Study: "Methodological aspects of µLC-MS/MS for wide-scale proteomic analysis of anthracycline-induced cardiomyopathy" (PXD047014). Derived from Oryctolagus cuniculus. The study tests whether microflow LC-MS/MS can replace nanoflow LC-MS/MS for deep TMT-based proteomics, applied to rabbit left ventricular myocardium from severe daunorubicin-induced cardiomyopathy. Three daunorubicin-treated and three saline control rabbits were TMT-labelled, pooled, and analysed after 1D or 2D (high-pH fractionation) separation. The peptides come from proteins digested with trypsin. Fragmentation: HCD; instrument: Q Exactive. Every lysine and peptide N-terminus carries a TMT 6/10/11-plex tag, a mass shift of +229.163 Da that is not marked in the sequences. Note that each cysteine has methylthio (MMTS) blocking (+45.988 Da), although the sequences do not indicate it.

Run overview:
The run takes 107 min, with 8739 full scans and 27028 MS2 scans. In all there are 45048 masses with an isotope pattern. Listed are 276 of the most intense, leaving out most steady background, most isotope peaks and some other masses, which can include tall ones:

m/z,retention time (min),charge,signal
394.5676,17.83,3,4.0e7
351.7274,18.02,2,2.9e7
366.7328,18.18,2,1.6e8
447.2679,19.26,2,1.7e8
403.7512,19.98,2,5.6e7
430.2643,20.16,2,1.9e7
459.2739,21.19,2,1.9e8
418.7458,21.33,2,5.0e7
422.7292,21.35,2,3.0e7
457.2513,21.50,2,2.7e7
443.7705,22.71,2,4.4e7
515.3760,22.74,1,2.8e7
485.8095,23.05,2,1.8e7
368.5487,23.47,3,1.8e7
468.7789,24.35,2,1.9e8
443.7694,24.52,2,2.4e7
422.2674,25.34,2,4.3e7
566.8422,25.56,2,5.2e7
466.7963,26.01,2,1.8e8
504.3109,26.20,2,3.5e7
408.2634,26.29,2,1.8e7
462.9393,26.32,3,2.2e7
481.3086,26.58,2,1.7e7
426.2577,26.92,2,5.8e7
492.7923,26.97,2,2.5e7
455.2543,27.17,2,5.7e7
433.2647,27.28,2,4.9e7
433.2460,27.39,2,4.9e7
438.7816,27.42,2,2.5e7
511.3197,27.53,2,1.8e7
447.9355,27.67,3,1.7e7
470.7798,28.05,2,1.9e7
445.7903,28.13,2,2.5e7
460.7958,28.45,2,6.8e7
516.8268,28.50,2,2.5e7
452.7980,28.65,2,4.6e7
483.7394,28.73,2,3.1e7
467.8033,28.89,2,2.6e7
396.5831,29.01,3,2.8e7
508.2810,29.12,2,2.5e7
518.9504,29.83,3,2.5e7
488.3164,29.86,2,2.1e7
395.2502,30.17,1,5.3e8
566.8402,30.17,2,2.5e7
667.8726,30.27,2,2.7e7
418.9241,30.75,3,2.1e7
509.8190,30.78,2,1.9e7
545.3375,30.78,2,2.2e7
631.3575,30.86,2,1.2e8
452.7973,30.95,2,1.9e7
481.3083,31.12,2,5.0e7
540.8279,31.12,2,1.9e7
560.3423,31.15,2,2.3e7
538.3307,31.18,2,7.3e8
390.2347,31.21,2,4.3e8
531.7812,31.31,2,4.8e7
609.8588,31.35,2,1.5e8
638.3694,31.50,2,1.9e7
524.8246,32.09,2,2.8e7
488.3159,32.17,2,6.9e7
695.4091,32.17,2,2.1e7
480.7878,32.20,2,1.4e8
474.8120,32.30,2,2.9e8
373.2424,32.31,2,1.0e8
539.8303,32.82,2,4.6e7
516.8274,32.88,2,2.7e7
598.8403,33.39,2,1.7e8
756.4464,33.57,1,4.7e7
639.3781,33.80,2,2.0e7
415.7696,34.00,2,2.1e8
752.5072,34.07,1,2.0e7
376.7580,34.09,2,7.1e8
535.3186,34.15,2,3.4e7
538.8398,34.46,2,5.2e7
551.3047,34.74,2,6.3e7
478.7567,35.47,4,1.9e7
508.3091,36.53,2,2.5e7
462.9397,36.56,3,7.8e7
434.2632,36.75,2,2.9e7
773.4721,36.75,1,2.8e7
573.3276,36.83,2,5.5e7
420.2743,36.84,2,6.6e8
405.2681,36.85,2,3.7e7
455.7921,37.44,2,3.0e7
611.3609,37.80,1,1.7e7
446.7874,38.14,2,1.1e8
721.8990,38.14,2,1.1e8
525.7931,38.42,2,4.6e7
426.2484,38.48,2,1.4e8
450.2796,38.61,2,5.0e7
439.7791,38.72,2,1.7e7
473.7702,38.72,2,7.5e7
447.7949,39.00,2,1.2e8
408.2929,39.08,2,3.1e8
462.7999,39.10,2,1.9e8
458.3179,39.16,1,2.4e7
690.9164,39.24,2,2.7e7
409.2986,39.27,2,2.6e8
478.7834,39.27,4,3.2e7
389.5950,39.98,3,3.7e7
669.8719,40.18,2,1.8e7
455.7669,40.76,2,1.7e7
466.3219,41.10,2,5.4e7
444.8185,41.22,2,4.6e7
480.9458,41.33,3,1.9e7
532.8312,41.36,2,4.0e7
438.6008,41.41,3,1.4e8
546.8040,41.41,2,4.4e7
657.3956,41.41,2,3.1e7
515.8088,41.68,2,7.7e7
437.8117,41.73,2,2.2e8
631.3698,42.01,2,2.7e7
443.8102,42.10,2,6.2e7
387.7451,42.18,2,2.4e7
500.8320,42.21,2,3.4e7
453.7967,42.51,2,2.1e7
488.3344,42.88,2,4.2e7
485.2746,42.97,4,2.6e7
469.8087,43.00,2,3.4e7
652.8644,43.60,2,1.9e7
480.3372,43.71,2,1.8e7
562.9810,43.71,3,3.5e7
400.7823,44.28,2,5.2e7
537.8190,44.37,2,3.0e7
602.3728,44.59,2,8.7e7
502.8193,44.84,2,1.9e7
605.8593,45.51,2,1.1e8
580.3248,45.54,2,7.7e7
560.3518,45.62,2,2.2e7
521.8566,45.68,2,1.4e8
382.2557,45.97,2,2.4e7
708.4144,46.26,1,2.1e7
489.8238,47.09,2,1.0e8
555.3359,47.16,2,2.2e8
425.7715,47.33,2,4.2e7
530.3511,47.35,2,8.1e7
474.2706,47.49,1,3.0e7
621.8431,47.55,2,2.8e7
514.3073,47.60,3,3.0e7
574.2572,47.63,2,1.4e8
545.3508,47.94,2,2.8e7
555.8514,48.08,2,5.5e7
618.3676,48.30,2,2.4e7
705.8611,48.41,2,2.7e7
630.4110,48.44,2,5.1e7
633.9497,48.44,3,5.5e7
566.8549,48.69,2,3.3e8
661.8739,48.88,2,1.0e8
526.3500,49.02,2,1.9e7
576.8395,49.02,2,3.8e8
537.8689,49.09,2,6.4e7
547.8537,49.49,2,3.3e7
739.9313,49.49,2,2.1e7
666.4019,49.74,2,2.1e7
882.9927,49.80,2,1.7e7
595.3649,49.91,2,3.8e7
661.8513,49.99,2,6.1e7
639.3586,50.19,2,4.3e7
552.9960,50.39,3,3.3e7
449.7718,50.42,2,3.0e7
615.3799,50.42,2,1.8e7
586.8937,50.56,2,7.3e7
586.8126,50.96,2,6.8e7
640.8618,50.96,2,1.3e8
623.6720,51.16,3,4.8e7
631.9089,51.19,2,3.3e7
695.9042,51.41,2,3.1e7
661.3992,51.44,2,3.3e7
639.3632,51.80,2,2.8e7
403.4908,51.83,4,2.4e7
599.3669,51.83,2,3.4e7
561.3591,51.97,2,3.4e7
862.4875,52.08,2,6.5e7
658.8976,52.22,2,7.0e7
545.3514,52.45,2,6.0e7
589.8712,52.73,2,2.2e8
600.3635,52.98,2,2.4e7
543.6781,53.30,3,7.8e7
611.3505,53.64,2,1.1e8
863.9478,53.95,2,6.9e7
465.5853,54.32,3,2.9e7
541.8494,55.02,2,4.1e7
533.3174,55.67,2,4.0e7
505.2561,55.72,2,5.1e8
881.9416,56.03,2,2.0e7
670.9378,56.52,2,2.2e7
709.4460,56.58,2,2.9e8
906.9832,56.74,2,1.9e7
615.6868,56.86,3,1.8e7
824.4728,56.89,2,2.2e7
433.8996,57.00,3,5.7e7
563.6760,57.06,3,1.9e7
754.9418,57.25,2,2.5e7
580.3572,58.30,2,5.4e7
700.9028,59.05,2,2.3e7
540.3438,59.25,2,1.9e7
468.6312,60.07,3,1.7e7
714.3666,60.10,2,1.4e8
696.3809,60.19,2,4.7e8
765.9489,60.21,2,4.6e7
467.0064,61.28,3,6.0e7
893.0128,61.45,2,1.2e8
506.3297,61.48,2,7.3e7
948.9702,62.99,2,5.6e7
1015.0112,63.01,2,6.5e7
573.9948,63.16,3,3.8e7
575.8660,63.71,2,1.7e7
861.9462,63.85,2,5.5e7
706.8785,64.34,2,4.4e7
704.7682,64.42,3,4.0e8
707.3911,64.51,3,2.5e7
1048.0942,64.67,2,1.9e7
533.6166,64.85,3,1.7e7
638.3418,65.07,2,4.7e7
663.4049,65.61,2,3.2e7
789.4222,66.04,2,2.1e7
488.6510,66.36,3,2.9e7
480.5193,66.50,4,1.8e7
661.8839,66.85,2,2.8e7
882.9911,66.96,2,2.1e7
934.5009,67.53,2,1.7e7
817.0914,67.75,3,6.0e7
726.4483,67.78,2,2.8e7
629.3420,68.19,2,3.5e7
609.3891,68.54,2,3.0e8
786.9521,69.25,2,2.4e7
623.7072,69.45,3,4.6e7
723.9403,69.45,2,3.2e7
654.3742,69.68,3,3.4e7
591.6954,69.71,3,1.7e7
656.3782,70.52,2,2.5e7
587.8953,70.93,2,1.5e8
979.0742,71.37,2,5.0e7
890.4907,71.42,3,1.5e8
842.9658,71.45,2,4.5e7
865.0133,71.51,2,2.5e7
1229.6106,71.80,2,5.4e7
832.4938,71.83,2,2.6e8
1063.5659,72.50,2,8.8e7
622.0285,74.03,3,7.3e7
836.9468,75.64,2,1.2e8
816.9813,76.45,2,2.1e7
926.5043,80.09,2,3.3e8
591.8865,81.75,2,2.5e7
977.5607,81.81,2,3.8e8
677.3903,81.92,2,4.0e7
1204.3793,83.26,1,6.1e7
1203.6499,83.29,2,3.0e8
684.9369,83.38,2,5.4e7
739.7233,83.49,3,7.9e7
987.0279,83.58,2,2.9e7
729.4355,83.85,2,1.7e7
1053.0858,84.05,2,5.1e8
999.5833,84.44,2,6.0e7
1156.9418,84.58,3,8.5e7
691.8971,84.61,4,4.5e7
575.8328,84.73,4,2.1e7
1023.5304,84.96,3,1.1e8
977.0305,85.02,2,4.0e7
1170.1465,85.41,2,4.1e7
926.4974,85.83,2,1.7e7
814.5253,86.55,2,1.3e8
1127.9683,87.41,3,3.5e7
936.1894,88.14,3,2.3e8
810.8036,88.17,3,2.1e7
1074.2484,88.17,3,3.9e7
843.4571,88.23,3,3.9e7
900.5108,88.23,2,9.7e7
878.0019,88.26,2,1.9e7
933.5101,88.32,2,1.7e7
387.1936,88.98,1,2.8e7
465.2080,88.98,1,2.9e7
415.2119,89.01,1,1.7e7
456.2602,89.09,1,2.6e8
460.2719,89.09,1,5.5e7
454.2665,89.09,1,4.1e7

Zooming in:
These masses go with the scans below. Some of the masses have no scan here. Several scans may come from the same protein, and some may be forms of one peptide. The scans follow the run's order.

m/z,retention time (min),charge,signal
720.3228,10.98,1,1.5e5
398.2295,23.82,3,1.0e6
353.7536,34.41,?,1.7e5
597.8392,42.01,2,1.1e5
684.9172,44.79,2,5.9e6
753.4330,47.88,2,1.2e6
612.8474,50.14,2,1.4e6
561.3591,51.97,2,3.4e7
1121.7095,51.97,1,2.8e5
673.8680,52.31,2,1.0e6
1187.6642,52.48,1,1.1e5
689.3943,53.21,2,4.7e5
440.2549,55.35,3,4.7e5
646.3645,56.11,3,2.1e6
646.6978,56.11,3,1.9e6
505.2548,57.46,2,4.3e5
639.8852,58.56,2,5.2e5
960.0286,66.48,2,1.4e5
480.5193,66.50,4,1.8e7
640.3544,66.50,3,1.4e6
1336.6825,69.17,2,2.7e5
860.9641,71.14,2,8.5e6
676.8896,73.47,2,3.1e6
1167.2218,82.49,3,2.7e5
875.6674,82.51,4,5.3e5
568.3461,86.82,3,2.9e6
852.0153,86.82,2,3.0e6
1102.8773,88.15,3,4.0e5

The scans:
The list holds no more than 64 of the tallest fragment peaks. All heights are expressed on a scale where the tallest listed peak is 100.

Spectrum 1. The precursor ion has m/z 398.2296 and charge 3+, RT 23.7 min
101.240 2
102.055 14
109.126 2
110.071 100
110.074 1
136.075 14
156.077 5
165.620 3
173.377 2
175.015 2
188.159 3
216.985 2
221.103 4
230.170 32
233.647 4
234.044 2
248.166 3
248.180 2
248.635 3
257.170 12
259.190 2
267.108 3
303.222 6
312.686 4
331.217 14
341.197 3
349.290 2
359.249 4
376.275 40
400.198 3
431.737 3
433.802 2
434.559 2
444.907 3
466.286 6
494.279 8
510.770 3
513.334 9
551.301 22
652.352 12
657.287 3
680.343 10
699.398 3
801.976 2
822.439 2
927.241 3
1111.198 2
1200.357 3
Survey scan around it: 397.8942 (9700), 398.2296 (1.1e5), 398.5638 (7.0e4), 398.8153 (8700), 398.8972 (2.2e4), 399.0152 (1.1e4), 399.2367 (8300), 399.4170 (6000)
Peptide: no reliable match

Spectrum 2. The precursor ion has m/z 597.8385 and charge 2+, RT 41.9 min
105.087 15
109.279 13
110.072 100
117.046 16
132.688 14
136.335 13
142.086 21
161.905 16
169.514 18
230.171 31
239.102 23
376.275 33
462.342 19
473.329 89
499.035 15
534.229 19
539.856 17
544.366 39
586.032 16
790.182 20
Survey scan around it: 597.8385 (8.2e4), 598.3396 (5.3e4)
Peptide: unassigned

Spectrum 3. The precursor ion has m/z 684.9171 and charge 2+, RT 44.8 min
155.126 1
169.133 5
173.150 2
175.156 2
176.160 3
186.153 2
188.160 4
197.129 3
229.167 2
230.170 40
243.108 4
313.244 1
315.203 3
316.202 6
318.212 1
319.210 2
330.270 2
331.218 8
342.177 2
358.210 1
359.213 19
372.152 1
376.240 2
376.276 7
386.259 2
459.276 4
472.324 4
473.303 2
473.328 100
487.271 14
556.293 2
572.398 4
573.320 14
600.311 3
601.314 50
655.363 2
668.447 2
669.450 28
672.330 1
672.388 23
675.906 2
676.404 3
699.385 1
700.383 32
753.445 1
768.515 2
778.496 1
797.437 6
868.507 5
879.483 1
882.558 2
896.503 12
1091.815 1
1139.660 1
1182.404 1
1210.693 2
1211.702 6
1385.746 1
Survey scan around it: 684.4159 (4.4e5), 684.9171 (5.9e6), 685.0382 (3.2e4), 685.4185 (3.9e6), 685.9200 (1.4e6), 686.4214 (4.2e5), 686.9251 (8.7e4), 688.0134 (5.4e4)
Peptide: EQNVPVPK - 0.99
Source protein: Fumarylacetoacetate hydrolase domain containing 2A (FAHD2A, G1TPZ3)
Annotated peaks:
y1: 376.276
y2: 473.328
y3: 572.398
y4: 669.450
y5: 768.515
y6: 882.558
b1: 359.213
b2: 487.271
b3: 601.314
b4: 700.383
b5: 797.437
b6: 896.503
b6-NH3: 879.483
a1: 331.218
a2: 459.276
a3: 573.320
a4: 672.388
a6: 868.507
p-H2O++: 675.906
p-NH3++: 676.404
VP-CO internal: 169.133
VP internal: 197.129
QN internal: 243.108
QNV internal: 342.177
intact tag: 230.170

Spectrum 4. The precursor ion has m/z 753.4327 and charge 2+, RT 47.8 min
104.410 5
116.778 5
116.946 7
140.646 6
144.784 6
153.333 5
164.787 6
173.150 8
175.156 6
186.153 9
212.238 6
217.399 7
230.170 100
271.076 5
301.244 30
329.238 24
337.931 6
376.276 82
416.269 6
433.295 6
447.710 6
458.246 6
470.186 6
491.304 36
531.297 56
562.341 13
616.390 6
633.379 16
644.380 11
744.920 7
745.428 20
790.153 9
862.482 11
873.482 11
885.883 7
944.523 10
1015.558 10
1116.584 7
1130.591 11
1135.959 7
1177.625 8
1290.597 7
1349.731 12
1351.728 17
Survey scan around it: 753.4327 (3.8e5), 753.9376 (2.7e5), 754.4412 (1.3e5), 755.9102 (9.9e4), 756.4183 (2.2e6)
Peptide: GGVTEISAADK - 0.55
Source protein: X-prolyl aminopeptidase 1 (XPNPEP1, A0A5F9C9M4), if the peptide is right
Annotated peaks:
y1: 376.276
y2: 491.304
y3: 562.341
y4: 633.379
b7: 873.482
b8: 944.523
b9: 1015.558
b10: 1130.591
p-NH3++: 744.920
intact tag: 230.170

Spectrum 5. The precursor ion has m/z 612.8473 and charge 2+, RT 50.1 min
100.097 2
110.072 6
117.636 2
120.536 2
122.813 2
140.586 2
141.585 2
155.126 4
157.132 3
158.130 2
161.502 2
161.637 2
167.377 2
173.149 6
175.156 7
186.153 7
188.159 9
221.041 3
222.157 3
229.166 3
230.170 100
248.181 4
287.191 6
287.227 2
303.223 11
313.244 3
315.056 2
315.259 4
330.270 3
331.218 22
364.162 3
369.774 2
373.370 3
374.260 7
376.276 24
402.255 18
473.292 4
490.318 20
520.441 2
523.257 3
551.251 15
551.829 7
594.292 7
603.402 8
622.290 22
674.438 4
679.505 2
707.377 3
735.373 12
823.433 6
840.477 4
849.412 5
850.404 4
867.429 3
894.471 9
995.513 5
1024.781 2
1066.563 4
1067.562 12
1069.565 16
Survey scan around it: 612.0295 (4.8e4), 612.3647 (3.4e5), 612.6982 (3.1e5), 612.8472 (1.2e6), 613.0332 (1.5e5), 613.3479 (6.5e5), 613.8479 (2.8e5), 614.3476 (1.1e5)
Peptide: TACAINK - 0.99
Source protein: Family with sequence similarity 98 member B (FAM98B, G1SG42)
Annotated peaks:
y1: 376.276
y2: 490.318
y3: 603.402
y4: 674.438
y5: 823.433
y6: 894.471
b1: 331.218
b2: 402.255
b3: 551.251
b4: 622.290
b5: 735.373
b6: 849.412
y2-NH3: 473.292
a1: 303.223
a2: 374.260
a3: 523.257
a4: 594.292
a5: 707.377
AC internal: 221.041
intact tag: 230.170

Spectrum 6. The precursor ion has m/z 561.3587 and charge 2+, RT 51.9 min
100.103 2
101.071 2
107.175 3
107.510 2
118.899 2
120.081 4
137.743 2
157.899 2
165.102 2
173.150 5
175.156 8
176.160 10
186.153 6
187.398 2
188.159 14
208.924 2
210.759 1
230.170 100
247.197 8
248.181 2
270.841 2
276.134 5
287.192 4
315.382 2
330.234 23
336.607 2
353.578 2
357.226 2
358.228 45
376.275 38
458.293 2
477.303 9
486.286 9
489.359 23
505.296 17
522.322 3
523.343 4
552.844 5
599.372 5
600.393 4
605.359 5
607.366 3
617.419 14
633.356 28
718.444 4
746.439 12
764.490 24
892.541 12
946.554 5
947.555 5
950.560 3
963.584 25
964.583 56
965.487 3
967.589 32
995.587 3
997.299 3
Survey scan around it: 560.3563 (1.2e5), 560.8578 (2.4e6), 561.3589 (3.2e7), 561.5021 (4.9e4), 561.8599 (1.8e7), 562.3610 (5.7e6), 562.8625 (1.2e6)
Peptide: AGFAGLK - 0.85
Source protein: Zinc finger protein 157 (ZNF157, U3KNN1)
Annotated peaks:
y1: 376.275
y2: 489.359
y4: 617.419
y5: 764.490
b2: 358.228
b3: 505.296
b5: 633.356
b6: 746.439
y4-NH3: 600.393
a2: 330.234
a3: 477.303
a5: 605.359
a6: 718.444
p-NH3++: 552.844
GFA internal: 276.134
immonium F: 120.081
intact tag: 230.170

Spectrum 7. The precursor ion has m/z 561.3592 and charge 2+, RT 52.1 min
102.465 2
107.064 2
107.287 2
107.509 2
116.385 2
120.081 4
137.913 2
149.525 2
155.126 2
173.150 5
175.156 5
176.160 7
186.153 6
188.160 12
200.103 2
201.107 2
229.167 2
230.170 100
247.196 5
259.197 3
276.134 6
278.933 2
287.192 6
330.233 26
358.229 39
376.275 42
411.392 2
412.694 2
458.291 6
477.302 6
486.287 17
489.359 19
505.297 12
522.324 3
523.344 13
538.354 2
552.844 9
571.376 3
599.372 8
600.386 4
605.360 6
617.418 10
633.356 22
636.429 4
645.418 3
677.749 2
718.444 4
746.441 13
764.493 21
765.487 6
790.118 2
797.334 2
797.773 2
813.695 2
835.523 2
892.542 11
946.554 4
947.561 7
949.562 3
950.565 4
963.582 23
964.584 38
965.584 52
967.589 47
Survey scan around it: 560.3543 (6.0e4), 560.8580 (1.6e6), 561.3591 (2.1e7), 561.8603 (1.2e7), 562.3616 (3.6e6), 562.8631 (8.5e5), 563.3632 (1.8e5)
The same precursor as scan 6 and at about the same time. The peaks in common include scan 6's b2, b3, b5, b6, y1, y2, y4 and y5.
Peptide: AGFAGLK - 0.65; GAFAGLK - 0.25
The peaks leave doubt about the order of one residue pair.
Source protein: Zinc finger protein 157 (ZNF157, U3KNN1), if the peptide is right
Annotated peaks, taking the likeliest candidate:
y1: 376.275
y2: 489.359
y4: 617.418
y5: 764.493
b2: 358.229
b3: 505.297
b5: 633.356
b6: 746.441
y4-NH3: 600.386
a2: 330.233
a3: 477.302
a5: 605.360
a6: 718.444
p-NH3++: 552.844
GFA internal: 276.134
immonium F: 120.081
intact tag: 230.170

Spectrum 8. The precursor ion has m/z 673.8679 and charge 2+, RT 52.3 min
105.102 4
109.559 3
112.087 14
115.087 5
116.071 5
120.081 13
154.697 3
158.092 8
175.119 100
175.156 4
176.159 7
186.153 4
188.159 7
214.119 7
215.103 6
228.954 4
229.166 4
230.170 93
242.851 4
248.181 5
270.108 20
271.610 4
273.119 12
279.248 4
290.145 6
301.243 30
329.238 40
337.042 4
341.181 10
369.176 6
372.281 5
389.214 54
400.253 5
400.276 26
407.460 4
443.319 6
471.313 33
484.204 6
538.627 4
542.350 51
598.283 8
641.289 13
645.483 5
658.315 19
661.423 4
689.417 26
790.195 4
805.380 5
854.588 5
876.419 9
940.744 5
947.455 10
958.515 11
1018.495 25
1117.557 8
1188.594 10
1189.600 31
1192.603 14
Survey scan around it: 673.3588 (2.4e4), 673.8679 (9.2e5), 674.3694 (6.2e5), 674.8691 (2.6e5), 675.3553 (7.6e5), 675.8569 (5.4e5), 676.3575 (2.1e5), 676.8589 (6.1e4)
Peptide: VAAAFPGDVDR - 0.99
Source protein: Glycogen phosphorylase, muscle form (PYGM, P00489)
Annotated peaks:
y1: 175.119
y2: 290.145
y3: 389.214
y6: 658.315
y7: 805.380
y8: 876.419
y9: 947.455
y10: 1018.495
b1: 329.238
b2: 400.276
b3: 471.313
b4: 542.350
b5: 689.417
b8: 958.515
y1-NH3: 158.092
y2-NH3: 273.119
y6-NH3: 641.289
a1: 301.243
a2: 372.281
a3: 443.319
a5: 661.423
AAA internal: 214.119
DV internal: 215.103
PGD internal: 270.108
PGDV internal: 369.176
PGDVD internal: 484.204
immonium R-NH3: 112.087
immonium F: 120.081
intact tag: 230.170

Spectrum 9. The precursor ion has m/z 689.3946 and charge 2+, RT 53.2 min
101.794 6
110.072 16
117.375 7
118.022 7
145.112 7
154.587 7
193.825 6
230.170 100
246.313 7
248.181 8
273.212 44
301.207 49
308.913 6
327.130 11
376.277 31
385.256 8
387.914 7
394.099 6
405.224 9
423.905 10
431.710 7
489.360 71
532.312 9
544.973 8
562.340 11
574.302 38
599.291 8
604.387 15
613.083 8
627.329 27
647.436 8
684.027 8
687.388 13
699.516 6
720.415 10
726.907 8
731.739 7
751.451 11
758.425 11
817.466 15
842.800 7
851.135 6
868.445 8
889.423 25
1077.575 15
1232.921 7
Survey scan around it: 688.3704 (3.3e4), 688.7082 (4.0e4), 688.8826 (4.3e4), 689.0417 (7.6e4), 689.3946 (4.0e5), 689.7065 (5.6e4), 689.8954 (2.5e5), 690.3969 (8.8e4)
Peptide: APNDFN(+0.98)LK - 0.99
Source protein: Glycogen phosphorylase, muscle form (PYGM, P00489)
Annotated peaks:
y1: 376.277
y2: 489.360
y3: 604.387
y4: 751.451
y7: 1077.575
b1: 301.207
b4: 627.329
b6: 889.423
a1: 273.212
PND internal: 327.130
intact tag: 230.170

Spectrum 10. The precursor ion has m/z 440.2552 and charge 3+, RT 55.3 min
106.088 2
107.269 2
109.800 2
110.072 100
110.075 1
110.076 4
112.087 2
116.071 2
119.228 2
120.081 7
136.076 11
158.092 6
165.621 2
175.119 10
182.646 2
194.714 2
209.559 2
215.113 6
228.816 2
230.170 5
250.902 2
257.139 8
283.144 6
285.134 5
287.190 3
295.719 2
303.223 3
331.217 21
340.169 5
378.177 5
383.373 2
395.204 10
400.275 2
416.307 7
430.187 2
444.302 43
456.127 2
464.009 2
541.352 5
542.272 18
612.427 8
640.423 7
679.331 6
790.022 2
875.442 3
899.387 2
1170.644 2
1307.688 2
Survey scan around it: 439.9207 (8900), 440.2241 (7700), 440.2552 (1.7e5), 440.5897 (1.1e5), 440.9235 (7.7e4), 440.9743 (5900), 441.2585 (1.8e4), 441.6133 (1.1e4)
Peptide: TLPVHFYGR - 0.99
Source protein: Glycogen phosphorylase, muscle form (PYGM, P00489)
Annotated peaks:
y1: 175.119
y3: 395.204
y4: 542.272
y5: 679.331
y5++: 340.169
b1: 331.217
b2: 444.302
b3: 541.352
b4: 640.423
y1-NH3: 158.092
y2-NH3: 215.113
y3-NH3: 378.177
a1: 303.223
a2: 416.307
a4: 612.427
HF-CO internal: 257.139
HF internal: 285.134
immonium H: 110.072
immonium R-NH3: 112.087
immonium F: 120.081
immonium Y: 136.076
intact tag: 230.170

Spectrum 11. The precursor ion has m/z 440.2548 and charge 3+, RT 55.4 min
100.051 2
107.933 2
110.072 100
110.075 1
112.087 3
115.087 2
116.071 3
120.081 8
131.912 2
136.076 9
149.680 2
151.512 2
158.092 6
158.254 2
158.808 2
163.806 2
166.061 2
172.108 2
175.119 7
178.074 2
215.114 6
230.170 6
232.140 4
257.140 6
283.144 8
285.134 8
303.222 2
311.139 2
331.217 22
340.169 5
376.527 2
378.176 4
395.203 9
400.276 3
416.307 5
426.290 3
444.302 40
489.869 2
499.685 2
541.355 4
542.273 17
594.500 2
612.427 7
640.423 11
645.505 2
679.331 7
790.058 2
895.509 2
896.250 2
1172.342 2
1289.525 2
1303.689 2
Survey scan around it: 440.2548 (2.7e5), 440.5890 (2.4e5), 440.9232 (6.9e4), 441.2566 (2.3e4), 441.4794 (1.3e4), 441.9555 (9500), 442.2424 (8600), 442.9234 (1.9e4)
Same precursor as scan 10 and at about the same time. Shared peaks include that scan's b2, b3, b4, y1, y3, y4, y5 and y5++.
Peptide: TLPVHFYGR - 0.99
Source protein: Glycogen phosphorylase, muscle form (PYGM, P00489)
Annotated peaks:
y1: 175.119
y2: 232.140
y3: 395.203
y4: 542.273
y5: 679.331
y5++: 340.169
b1: 331.217
b2: 444.302
b3: 541.355
b4: 640.423
y1-NH3: 158.092
y2-NH3: 215.114
y3-NH3: 378.176
b2-H2O: 426.290
a1: 303.222
a2: 416.307
a4: 612.427
HF-CO internal: 257.140
FY-CO internal: 283.144
HF internal: 285.134
FY internal: 311.139
immonium H: 110.072
immonium R-NH3: 112.087
immonium F: 120.081
immonium Y: 136.076
intact tag: 230.170

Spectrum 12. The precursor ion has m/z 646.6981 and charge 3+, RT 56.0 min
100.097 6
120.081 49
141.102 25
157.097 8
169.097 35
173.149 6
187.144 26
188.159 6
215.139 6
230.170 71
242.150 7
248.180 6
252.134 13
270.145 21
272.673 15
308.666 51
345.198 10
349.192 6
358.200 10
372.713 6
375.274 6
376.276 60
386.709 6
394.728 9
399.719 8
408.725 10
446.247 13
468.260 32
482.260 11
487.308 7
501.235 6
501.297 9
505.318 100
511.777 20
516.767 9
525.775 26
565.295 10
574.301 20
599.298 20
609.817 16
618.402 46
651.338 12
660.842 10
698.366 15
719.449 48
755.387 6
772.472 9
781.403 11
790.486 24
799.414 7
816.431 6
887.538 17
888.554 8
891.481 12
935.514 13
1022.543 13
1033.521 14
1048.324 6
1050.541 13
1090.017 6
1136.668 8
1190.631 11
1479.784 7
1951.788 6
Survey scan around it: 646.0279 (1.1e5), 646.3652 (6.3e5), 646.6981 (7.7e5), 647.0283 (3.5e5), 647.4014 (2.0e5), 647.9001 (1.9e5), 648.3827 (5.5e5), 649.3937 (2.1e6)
Peptide: DRDVTFSPATIEK picked at isotope +1 - 0.99
Source protein: Mesencephalic astrocyte derived neurotrophic factor (MANF, G1SZ15)
Annotated peaks:
y1: 376.276
y2: 505.318
y3: 618.402
y4: 719.449
y5: 790.486
y6: 887.538
b1: 345.198
b2: 501.297
b3++: 308.666
b4++: 358.200
b5: 816.431
b5++: 408.725
b6++: 482.260
b7: 1050.541
b7++: 525.775
b8++: 574.301
b9++: 609.817
b12++: 781.403
y2-H2O: 487.308
y5-H2O: 772.472
b2-H2O++: 242.150
b3-NH3: 599.298
b4-NH3: 698.366
b4-H2O++: 349.192
b5-NH3: 799.414
b5-H2O++: 399.719
b7-NH3: 1033.521
b7-H2O++: 516.767
b8-H2O++: 565.295
b10-H2O++: 651.338
a7: 1022.543
PA-CO internal: 141.102
PA internal: 169.097
TI-CO internal: 187.144
TI internal: 215.139
PAT-H2O internal: 252.134
PAT internal: 270.145
immonium F: 120.081
intact tag: 230.170

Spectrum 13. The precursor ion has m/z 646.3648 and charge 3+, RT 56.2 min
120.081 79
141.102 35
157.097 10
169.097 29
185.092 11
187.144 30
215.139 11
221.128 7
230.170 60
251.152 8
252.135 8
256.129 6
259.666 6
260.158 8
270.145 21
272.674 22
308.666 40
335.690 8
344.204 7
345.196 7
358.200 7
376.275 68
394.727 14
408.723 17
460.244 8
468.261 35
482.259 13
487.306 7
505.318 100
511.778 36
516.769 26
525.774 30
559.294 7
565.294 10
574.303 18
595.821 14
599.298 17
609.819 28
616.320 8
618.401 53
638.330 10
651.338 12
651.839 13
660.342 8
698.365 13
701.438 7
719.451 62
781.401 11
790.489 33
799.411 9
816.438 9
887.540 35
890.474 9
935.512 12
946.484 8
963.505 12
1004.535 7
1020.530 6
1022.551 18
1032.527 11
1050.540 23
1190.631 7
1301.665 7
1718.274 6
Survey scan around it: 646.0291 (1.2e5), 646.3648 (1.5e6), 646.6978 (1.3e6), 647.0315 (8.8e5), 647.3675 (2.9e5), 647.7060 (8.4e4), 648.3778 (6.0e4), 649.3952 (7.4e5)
Peptide: DRDVTFSPATIEK - 0.99
Source protein: Mesencephalic astrocyte derived neurotrophic factor (MANF, G1SZ15)
Annotated peaks:
y1: 376.275
y2: 505.318
y3: 618.401
y4: 719.451
y5: 790.489
y6: 887.540
b1: 345.196
b2++: 251.152
b3: 616.320
b3++: 308.666
b4++: 358.200
b5: 816.438
b5++: 408.723
b6: 963.505
b6++: 482.259
b7: 1050.540
b7++: 525.774
b8++: 574.303
b9++: 609.819
b10++: 660.342
b12++: 781.401
y2-H2O: 487.306
y4-H2O: 701.438
b3-NH3: 599.298
b4-NH3: 698.365
b5-NH3: 799.411
b6-NH3: 946.484
b7-H2O: 1032.527
b7-H2O++: 516.769
b8-H2O++: 565.294
b10-H2O: 1301.665
b10-H2O++: 651.338
a6: 935.512
a7: 1022.551
PA-CO internal: 141.102
SP-CO internal: 157.097
PA internal: 169.097
SP internal: 185.092
TI-CO internal: 187.144
TI internal: 215.139
PAT-H2O internal: 252.135
SPA internal: 256.129
PAT internal: 270.145
immonium F: 120.081
intact tag: 230.170
b10-H2O++ isotope: 651.839

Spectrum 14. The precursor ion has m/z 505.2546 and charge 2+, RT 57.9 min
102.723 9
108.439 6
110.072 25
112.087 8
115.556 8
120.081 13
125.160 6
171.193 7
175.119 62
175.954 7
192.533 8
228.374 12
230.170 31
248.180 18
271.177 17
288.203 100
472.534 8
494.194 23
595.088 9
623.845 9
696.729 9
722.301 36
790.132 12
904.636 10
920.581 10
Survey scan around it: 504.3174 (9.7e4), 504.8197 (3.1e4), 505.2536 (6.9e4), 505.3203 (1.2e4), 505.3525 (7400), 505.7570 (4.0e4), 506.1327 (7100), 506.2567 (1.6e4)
Peptide: no reliable match

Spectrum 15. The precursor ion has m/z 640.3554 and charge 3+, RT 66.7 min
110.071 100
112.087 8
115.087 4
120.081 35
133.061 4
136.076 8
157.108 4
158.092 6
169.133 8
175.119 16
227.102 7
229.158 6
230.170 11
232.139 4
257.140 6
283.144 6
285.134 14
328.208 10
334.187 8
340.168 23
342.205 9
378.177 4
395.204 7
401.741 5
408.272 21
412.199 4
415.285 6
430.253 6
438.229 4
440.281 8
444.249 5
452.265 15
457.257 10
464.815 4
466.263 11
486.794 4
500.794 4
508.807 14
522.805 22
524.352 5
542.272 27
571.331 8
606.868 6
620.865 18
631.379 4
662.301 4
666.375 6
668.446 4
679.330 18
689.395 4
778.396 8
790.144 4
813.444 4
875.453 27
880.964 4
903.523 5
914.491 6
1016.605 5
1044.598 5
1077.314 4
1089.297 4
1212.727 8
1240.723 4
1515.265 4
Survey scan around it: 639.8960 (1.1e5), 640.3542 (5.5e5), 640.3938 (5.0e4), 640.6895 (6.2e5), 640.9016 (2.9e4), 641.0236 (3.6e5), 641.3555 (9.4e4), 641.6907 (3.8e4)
Compared with scan 10, the neutral mass is about 600.30 Da heavier. Shared peaks include that scan's y1, y3, y4, y5 and y5++. Shifted by that mass: that scan's b2 to 1044.598 (b7 here), b4 to 1240.723 (b9 here).
Peptide: ARPEFTLPVHFYGR - 0.99
Source protein: Glycogen phosphorylase, muscle form (PYGM, P00489)
Annotated peaks:
y1: 175.119
y2: 232.139
y3: 395.204
y4: 542.272
y5: 679.330
y5++: 340.168
y6: 778.396
y7: 875.453
y7++: 438.229
b2++: 229.158
b4++: 342.205
b6++: 466.263
b7: 1044.598
b7++: 522.805
b8++: 571.331
b9: 1240.723
b9++: 620.865
b10++: 689.395
y1-H2O: 157.108
y1-NH3: 158.092
y3-NH3: 378.177
y5-NH3: 662.301
b2-NH3: 440.281
b4-NH3: 666.375
b5-NH3: 813.444
b6-NH3: 914.491
b6-H2O++: 457.257
a7: 1016.605
a9: 1212.727
PE internal: 227.102
HF-CO internal: 257.140
HF internal: 285.134
PVH internal: 334.187
immonium H: 110.071
immonium R-NH3: 112.087
immonium F: 120.081
immonium Y: 136.076
intact tag: 230.170

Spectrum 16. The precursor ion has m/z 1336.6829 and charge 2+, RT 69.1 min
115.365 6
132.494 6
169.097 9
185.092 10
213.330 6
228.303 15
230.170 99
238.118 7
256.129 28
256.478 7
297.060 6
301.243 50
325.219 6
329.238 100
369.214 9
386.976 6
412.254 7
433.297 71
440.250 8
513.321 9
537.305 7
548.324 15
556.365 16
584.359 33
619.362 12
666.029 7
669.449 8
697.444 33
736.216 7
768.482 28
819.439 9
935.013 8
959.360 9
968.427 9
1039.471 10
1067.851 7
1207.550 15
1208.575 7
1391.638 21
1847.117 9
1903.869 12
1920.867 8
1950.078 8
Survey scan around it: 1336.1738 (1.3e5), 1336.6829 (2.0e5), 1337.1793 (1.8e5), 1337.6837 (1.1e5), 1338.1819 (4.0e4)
Peptide: VPSALAPASQEPSPAACAEADGK picked at isotope +1 - 0.99
Source protein: Dynamin-1-like protein (DNM1L, A0A5F9D7H7)
Annotated peaks:
y2: 433.297
y3: 548.324
y4: 619.362
y6: 819.439
y7: 968.427
y8: 1039.471
y10: 1207.550
y12: 1391.638
y17: 1903.869
b1: 329.238
b3: 513.321
b4: 584.359
b5: 697.444
b6: 768.482
a1: 301.243
a4: 556.365
a5: 669.449
AP internal: 169.097
PS internal: 185.092
PSA-H2O internal: 238.118
PSA internal: 256.129
PSAL internal: 369.214
PSALA internal: 440.250
PSALAP internal: 537.305
intact tag: 230.170

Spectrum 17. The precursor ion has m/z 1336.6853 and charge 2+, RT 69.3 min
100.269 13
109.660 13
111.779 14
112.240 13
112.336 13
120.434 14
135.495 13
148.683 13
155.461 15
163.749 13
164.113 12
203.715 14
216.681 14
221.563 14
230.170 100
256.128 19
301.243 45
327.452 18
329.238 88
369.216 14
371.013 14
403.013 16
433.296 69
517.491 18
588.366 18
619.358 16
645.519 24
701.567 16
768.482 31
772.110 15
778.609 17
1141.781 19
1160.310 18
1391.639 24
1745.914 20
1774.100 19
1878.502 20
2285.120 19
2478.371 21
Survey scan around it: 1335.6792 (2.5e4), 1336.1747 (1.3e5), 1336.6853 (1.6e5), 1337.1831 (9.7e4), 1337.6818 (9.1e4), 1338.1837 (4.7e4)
Peptide: VPSALAPASQEPSPAACAEADGK picked at isotope +1 - 0.60
Source protein: Dynamin-1-like protein (DNM1L, A0A5F9D7H7), if the peptide is right
Annotated peaks:
y2: 433.296
y4: 619.358
y12: 1391.639
b1: 329.238
b6: 768.482
a1: 301.243
PSA internal: 256.128
intact tag: 230.170

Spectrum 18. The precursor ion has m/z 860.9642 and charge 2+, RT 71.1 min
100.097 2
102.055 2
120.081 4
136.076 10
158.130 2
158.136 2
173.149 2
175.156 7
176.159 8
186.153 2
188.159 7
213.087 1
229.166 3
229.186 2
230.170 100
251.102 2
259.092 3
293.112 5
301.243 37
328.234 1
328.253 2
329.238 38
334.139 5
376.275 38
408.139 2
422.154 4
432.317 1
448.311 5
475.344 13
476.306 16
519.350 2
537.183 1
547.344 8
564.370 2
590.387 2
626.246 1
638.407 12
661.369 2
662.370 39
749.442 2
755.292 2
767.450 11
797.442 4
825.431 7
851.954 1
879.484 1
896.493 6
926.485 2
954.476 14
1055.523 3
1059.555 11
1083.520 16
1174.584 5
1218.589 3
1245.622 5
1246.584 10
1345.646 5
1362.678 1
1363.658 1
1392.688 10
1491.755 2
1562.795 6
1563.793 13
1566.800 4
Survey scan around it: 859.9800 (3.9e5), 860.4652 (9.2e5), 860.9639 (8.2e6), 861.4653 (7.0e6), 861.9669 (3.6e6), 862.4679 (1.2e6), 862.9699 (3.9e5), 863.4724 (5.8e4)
Peptide: VFADYEEYVK - 0.99
Source protein: Glycogen phosphorylase, muscle form (PYGM, P00489)
Annotated peaks:
y1: 376.275
y2: 475.344
y3: 638.407
y4: 767.450
y5: 896.493
y6: 1059.555
y7: 1174.584
y8: 1245.622
y9: 1392.688
b1: 329.238
b2: 476.306
b3: 547.344
b4: 662.370
b5: 825.431
b6: 954.476
b7: 1083.520
b8: 1246.584
b9: 1345.646
y4-H2O: 749.442
a1: 301.243
a2: 448.311
a3: 519.350
a5: 797.442
a6: 926.485
a7: 1055.523
a8: 1218.589
p-H2O++: 851.954
EE internal: 259.092
YE internal: 293.112
FAD internal: 334.139
DYE internal: 408.139
YEE internal: 422.154
DYEE internal: 537.183
immonium E: 102.055
immonium F: 120.081
immonium Y: 136.076
intact tag: 230.170

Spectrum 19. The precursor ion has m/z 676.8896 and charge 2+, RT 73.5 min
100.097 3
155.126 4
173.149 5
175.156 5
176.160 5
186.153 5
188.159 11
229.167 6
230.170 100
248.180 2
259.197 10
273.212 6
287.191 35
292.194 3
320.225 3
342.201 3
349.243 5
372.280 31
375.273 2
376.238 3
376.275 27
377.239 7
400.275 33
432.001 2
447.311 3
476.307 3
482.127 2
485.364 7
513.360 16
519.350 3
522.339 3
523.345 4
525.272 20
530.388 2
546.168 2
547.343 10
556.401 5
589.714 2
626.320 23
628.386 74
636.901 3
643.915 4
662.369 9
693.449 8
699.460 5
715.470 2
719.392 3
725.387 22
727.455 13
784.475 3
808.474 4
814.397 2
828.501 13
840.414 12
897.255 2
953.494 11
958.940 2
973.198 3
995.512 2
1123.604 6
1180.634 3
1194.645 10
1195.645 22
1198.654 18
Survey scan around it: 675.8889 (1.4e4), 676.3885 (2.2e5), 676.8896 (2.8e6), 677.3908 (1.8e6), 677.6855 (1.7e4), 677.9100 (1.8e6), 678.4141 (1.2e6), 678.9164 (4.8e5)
Peptide: GLLDVTCK - 0.99
Source protein: S-phase kinase-associated protein 1 (SKP1, G1TTU6)
Annotated peaks:
y1: 376.275
y2: 525.272
y3: 626.320
y4: 725.387
y5: 840.414
y6: 953.494
b1: 287.191
b2: 400.275
b3: 513.360
b4: 628.386
b5: 727.455
b6: 828.501
a1: 259.197
a2: 372.280
a3: 485.364
a5: 699.460
LLD internal: 342.201
intact tag: 230.170

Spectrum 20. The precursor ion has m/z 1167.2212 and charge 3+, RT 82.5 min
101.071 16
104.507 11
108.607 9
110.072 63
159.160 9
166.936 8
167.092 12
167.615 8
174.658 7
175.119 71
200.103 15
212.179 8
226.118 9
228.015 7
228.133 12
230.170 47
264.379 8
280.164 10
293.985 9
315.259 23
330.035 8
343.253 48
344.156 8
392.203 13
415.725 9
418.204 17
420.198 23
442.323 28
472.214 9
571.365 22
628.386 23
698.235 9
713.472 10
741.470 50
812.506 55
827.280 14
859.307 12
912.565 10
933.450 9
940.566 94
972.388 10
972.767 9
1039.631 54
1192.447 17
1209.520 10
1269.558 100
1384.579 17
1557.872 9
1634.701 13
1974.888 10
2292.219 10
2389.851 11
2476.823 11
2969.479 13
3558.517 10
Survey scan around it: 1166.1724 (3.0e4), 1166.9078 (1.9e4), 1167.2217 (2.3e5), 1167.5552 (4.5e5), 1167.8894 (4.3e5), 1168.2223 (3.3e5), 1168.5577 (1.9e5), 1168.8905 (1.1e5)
Peptide: LVEGLAQVPQGHCEEHLDPLSIYCEQDR - 0.99
Source protein: Tripartite motif-containing protein 72 (TRIM72, Q1XH18)
Annotated peaks:
y1: 175.119
y3: 418.204
y6: 859.307
y7: 972.388
y10: 1269.558
y11: 1384.579
b1: 343.253
b2: 442.323
b3: 571.365
b4: 628.386
b5: 741.470
b6: 812.506
b7: 940.566
b8: 1039.631
b15++: 933.450
a1: 315.259
a5: 713.472
a7: 912.565
AQ internal: 200.103
PQ internal: 226.118
QV internal: 228.133
PQGH internal: 420.198
PQGHCE internal: 698.235
immonium Q: 101.071
immonium H: 110.072
intact tag: 230.170

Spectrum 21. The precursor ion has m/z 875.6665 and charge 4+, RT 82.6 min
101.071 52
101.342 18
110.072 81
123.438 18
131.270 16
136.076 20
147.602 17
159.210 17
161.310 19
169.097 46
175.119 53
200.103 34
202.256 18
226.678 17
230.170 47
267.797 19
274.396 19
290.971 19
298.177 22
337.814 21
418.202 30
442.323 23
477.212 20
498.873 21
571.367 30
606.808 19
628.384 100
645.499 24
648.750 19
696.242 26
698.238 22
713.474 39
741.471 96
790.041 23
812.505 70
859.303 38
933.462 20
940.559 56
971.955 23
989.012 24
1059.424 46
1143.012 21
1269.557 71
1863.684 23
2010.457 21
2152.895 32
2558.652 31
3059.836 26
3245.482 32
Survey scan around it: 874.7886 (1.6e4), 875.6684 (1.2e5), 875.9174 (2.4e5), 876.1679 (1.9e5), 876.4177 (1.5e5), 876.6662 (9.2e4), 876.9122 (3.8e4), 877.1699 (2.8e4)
Same neutral mass as scan 20, at another charge and at about the same time. The peaks in common include that scan's b5, b6, b7, b15++, y1, y3, y6 and y10.
Peptide: LVEGLAQVPQGHCEEHLDPLSIYCEQDR - 0.90
Source protein: Tripartite motif-containing protein 72 (TRIM72, Q1XH18)
Annotated peaks:
y1: 175.119
y3: 418.202
y5: 696.242
y6: 859.303
y8: 1059.424
y10: 1269.557
b2: 442.323
b3: 571.367
b4: 628.384
b5: 741.471
b6: 812.505
b7: 940.559
b15++: 933.462
a5: 713.474
AQ internal: 200.103
PLS internal: 298.177
PQGHCE internal: 698.238
immonium Q: 101.071
immonium H: 110.072
immonium Y: 136.076
intact tag: 230.170

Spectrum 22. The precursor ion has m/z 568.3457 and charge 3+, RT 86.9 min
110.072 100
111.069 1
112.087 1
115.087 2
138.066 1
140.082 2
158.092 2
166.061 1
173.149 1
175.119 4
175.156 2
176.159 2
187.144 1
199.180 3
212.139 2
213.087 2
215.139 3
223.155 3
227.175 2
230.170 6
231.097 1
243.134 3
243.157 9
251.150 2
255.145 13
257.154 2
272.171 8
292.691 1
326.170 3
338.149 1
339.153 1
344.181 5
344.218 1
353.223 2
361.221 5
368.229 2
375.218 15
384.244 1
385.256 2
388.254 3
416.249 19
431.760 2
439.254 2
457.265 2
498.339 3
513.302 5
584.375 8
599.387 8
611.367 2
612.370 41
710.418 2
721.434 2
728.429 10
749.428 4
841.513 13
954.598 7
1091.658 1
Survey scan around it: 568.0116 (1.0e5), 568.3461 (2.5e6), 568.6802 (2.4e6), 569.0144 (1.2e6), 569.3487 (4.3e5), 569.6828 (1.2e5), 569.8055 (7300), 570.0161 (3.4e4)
Peptide: WPVHLLETLLPR - 0.99
Source protein: Glycogen phosphorylase, muscle form (PYGM, P00489)
Annotated peaks:
y1: 175.119
y2: 272.171
y3: 385.256
y4: 498.339
y5: 599.387
y6: 728.429
y7: 841.513
y8: 954.598
y9: 1091.658
b1: 416.249
b2: 513.302
b3: 612.370
b4: 749.428
b4++: 375.218
b5++: 431.760
y1-NH3: 158.092
y2-NH3: 255.145
y3-NH3: 368.229
y6-H2O: 710.418
a1: 388.254
a3: 584.375
a4: 721.434
TL-CO internal: 187.144
LL-CO internal: 199.180
ET-H2O internal: 213.087
TL internal: 215.139
HL-CO internal: 223.155
LL internal: 227.175
ET internal: 231.097
LE internal: 243.134
HL internal: 251.150
LET-H2O internal: 326.170
LET internal: 344.181
LLET internal: 457.265
immonium H: 110.072
immonium R-NH3: 112.087
intact tag: 230.170

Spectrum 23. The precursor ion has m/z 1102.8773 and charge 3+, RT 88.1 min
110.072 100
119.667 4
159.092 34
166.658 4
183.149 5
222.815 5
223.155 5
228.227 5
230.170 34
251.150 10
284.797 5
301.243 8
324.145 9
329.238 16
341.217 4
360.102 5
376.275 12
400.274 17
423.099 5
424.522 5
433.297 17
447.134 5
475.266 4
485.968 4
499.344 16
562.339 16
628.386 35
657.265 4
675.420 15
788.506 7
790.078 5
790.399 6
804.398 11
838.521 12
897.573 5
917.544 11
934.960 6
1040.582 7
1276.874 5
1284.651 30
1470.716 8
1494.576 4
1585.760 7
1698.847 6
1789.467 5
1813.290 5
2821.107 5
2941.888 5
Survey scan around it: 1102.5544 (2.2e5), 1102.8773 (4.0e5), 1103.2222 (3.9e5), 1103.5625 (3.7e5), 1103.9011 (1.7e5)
Peptide: VAVEPISDEDWHLFCGDTVEILEGK picked at isotope +1 - 0.90
Source protein: Large ribosomal subunit protein uL24m (MRPL24, G1SFH4)
Annotated peaks:
y1: 376.275
y2: 433.297
y3: 562.339
y4: 675.420
y5: 788.506
y6: 917.544
y13: 1698.847
b1: 329.238
b2: 400.274
b3: 499.344
b4: 628.386
b6: 838.521
b8: 1040.582
b10: 1284.651
b11: 1470.716
b12++: 804.398
a1: 301.243
HL-CO internal: 223.155
HL internal: 251.150
WH internal: 324.145
DED internal: 360.102
CGDT internal: 423.099
SDED internal: 447.134
immonium H: 110.072
immonium W: 159.092
intact tag: 230.170

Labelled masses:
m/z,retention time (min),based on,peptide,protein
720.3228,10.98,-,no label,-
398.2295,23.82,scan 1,no label,-
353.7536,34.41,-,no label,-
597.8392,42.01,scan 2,no label,-
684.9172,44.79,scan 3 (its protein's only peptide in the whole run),EQNVPVPK,FAHD2A (rests on one peptide)
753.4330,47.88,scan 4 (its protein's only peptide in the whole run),GGVTEISAADK (uncertain),"XPNPEP1, if the peptide is right (rests on one peptide)"
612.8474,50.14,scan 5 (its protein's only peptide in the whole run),TACAINK,FAM98B (rests on one peptide)
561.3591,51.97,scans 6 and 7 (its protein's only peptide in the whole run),AGFAGLK,ZNF157 (rests on one peptide)
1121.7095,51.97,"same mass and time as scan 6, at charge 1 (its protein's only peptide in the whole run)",AGFAGLK,ZNF157 (rests on one peptide)
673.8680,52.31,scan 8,VAAAFPGDVDR,PYGM
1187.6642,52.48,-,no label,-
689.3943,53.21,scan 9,APNDFN(+0.98)LK,PYGM
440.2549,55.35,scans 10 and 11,TLPVHFYGR,PYGM
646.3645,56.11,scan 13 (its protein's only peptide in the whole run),DRDVTFSPATIEK,MANF (rests on one peptide)
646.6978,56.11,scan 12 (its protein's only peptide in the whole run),DRDVTFSPATIEK picked at isotope +1,MANF (rests on one peptide)
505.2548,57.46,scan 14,no label,-
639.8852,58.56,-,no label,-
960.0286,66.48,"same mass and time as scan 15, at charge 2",ARPEFTLPVHFYGR,PYGM
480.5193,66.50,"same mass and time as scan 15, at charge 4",ARPEFTLPVHFYGR,PYGM
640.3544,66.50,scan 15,ARPEFTLPVHFYGR,PYGM
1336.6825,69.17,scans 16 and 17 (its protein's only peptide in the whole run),VPSALAPASQEPSPAACAEADGK picked at isotope +1,DNM1L (rests on one peptide)
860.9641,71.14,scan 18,VFADYEEYVK,PYGM
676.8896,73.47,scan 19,GLLDVTCK,SKP1
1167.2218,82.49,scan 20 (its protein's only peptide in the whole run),LVEGLAQVPQGHCEEHLDPLSIYCEQDR,TRIM72 (rests on one peptide)
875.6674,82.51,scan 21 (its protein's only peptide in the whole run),LVEGLAQVPQGHCEEHLDPLSIYCEQDR,TRIM72 (rests on one peptide)
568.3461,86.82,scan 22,WPVHLLETLLPR,PYGM
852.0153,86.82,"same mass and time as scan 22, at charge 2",WPVHLLETLLPR,PYGM
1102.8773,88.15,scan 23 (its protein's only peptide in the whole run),VAVEPISDEDWHLFCGDTVEILEGK picked at isotope +1,MRPL24 (rests on one peptide)

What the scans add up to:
- Scans 8, 9, 10, 11, 15, 18 and 22: 6 peptides of Glycogen phosphorylase, muscle form (PYGM, P00489). These scans cover residues 193-206, 249-256, 388-399, 415-425 and 774-783 of its 843 residues.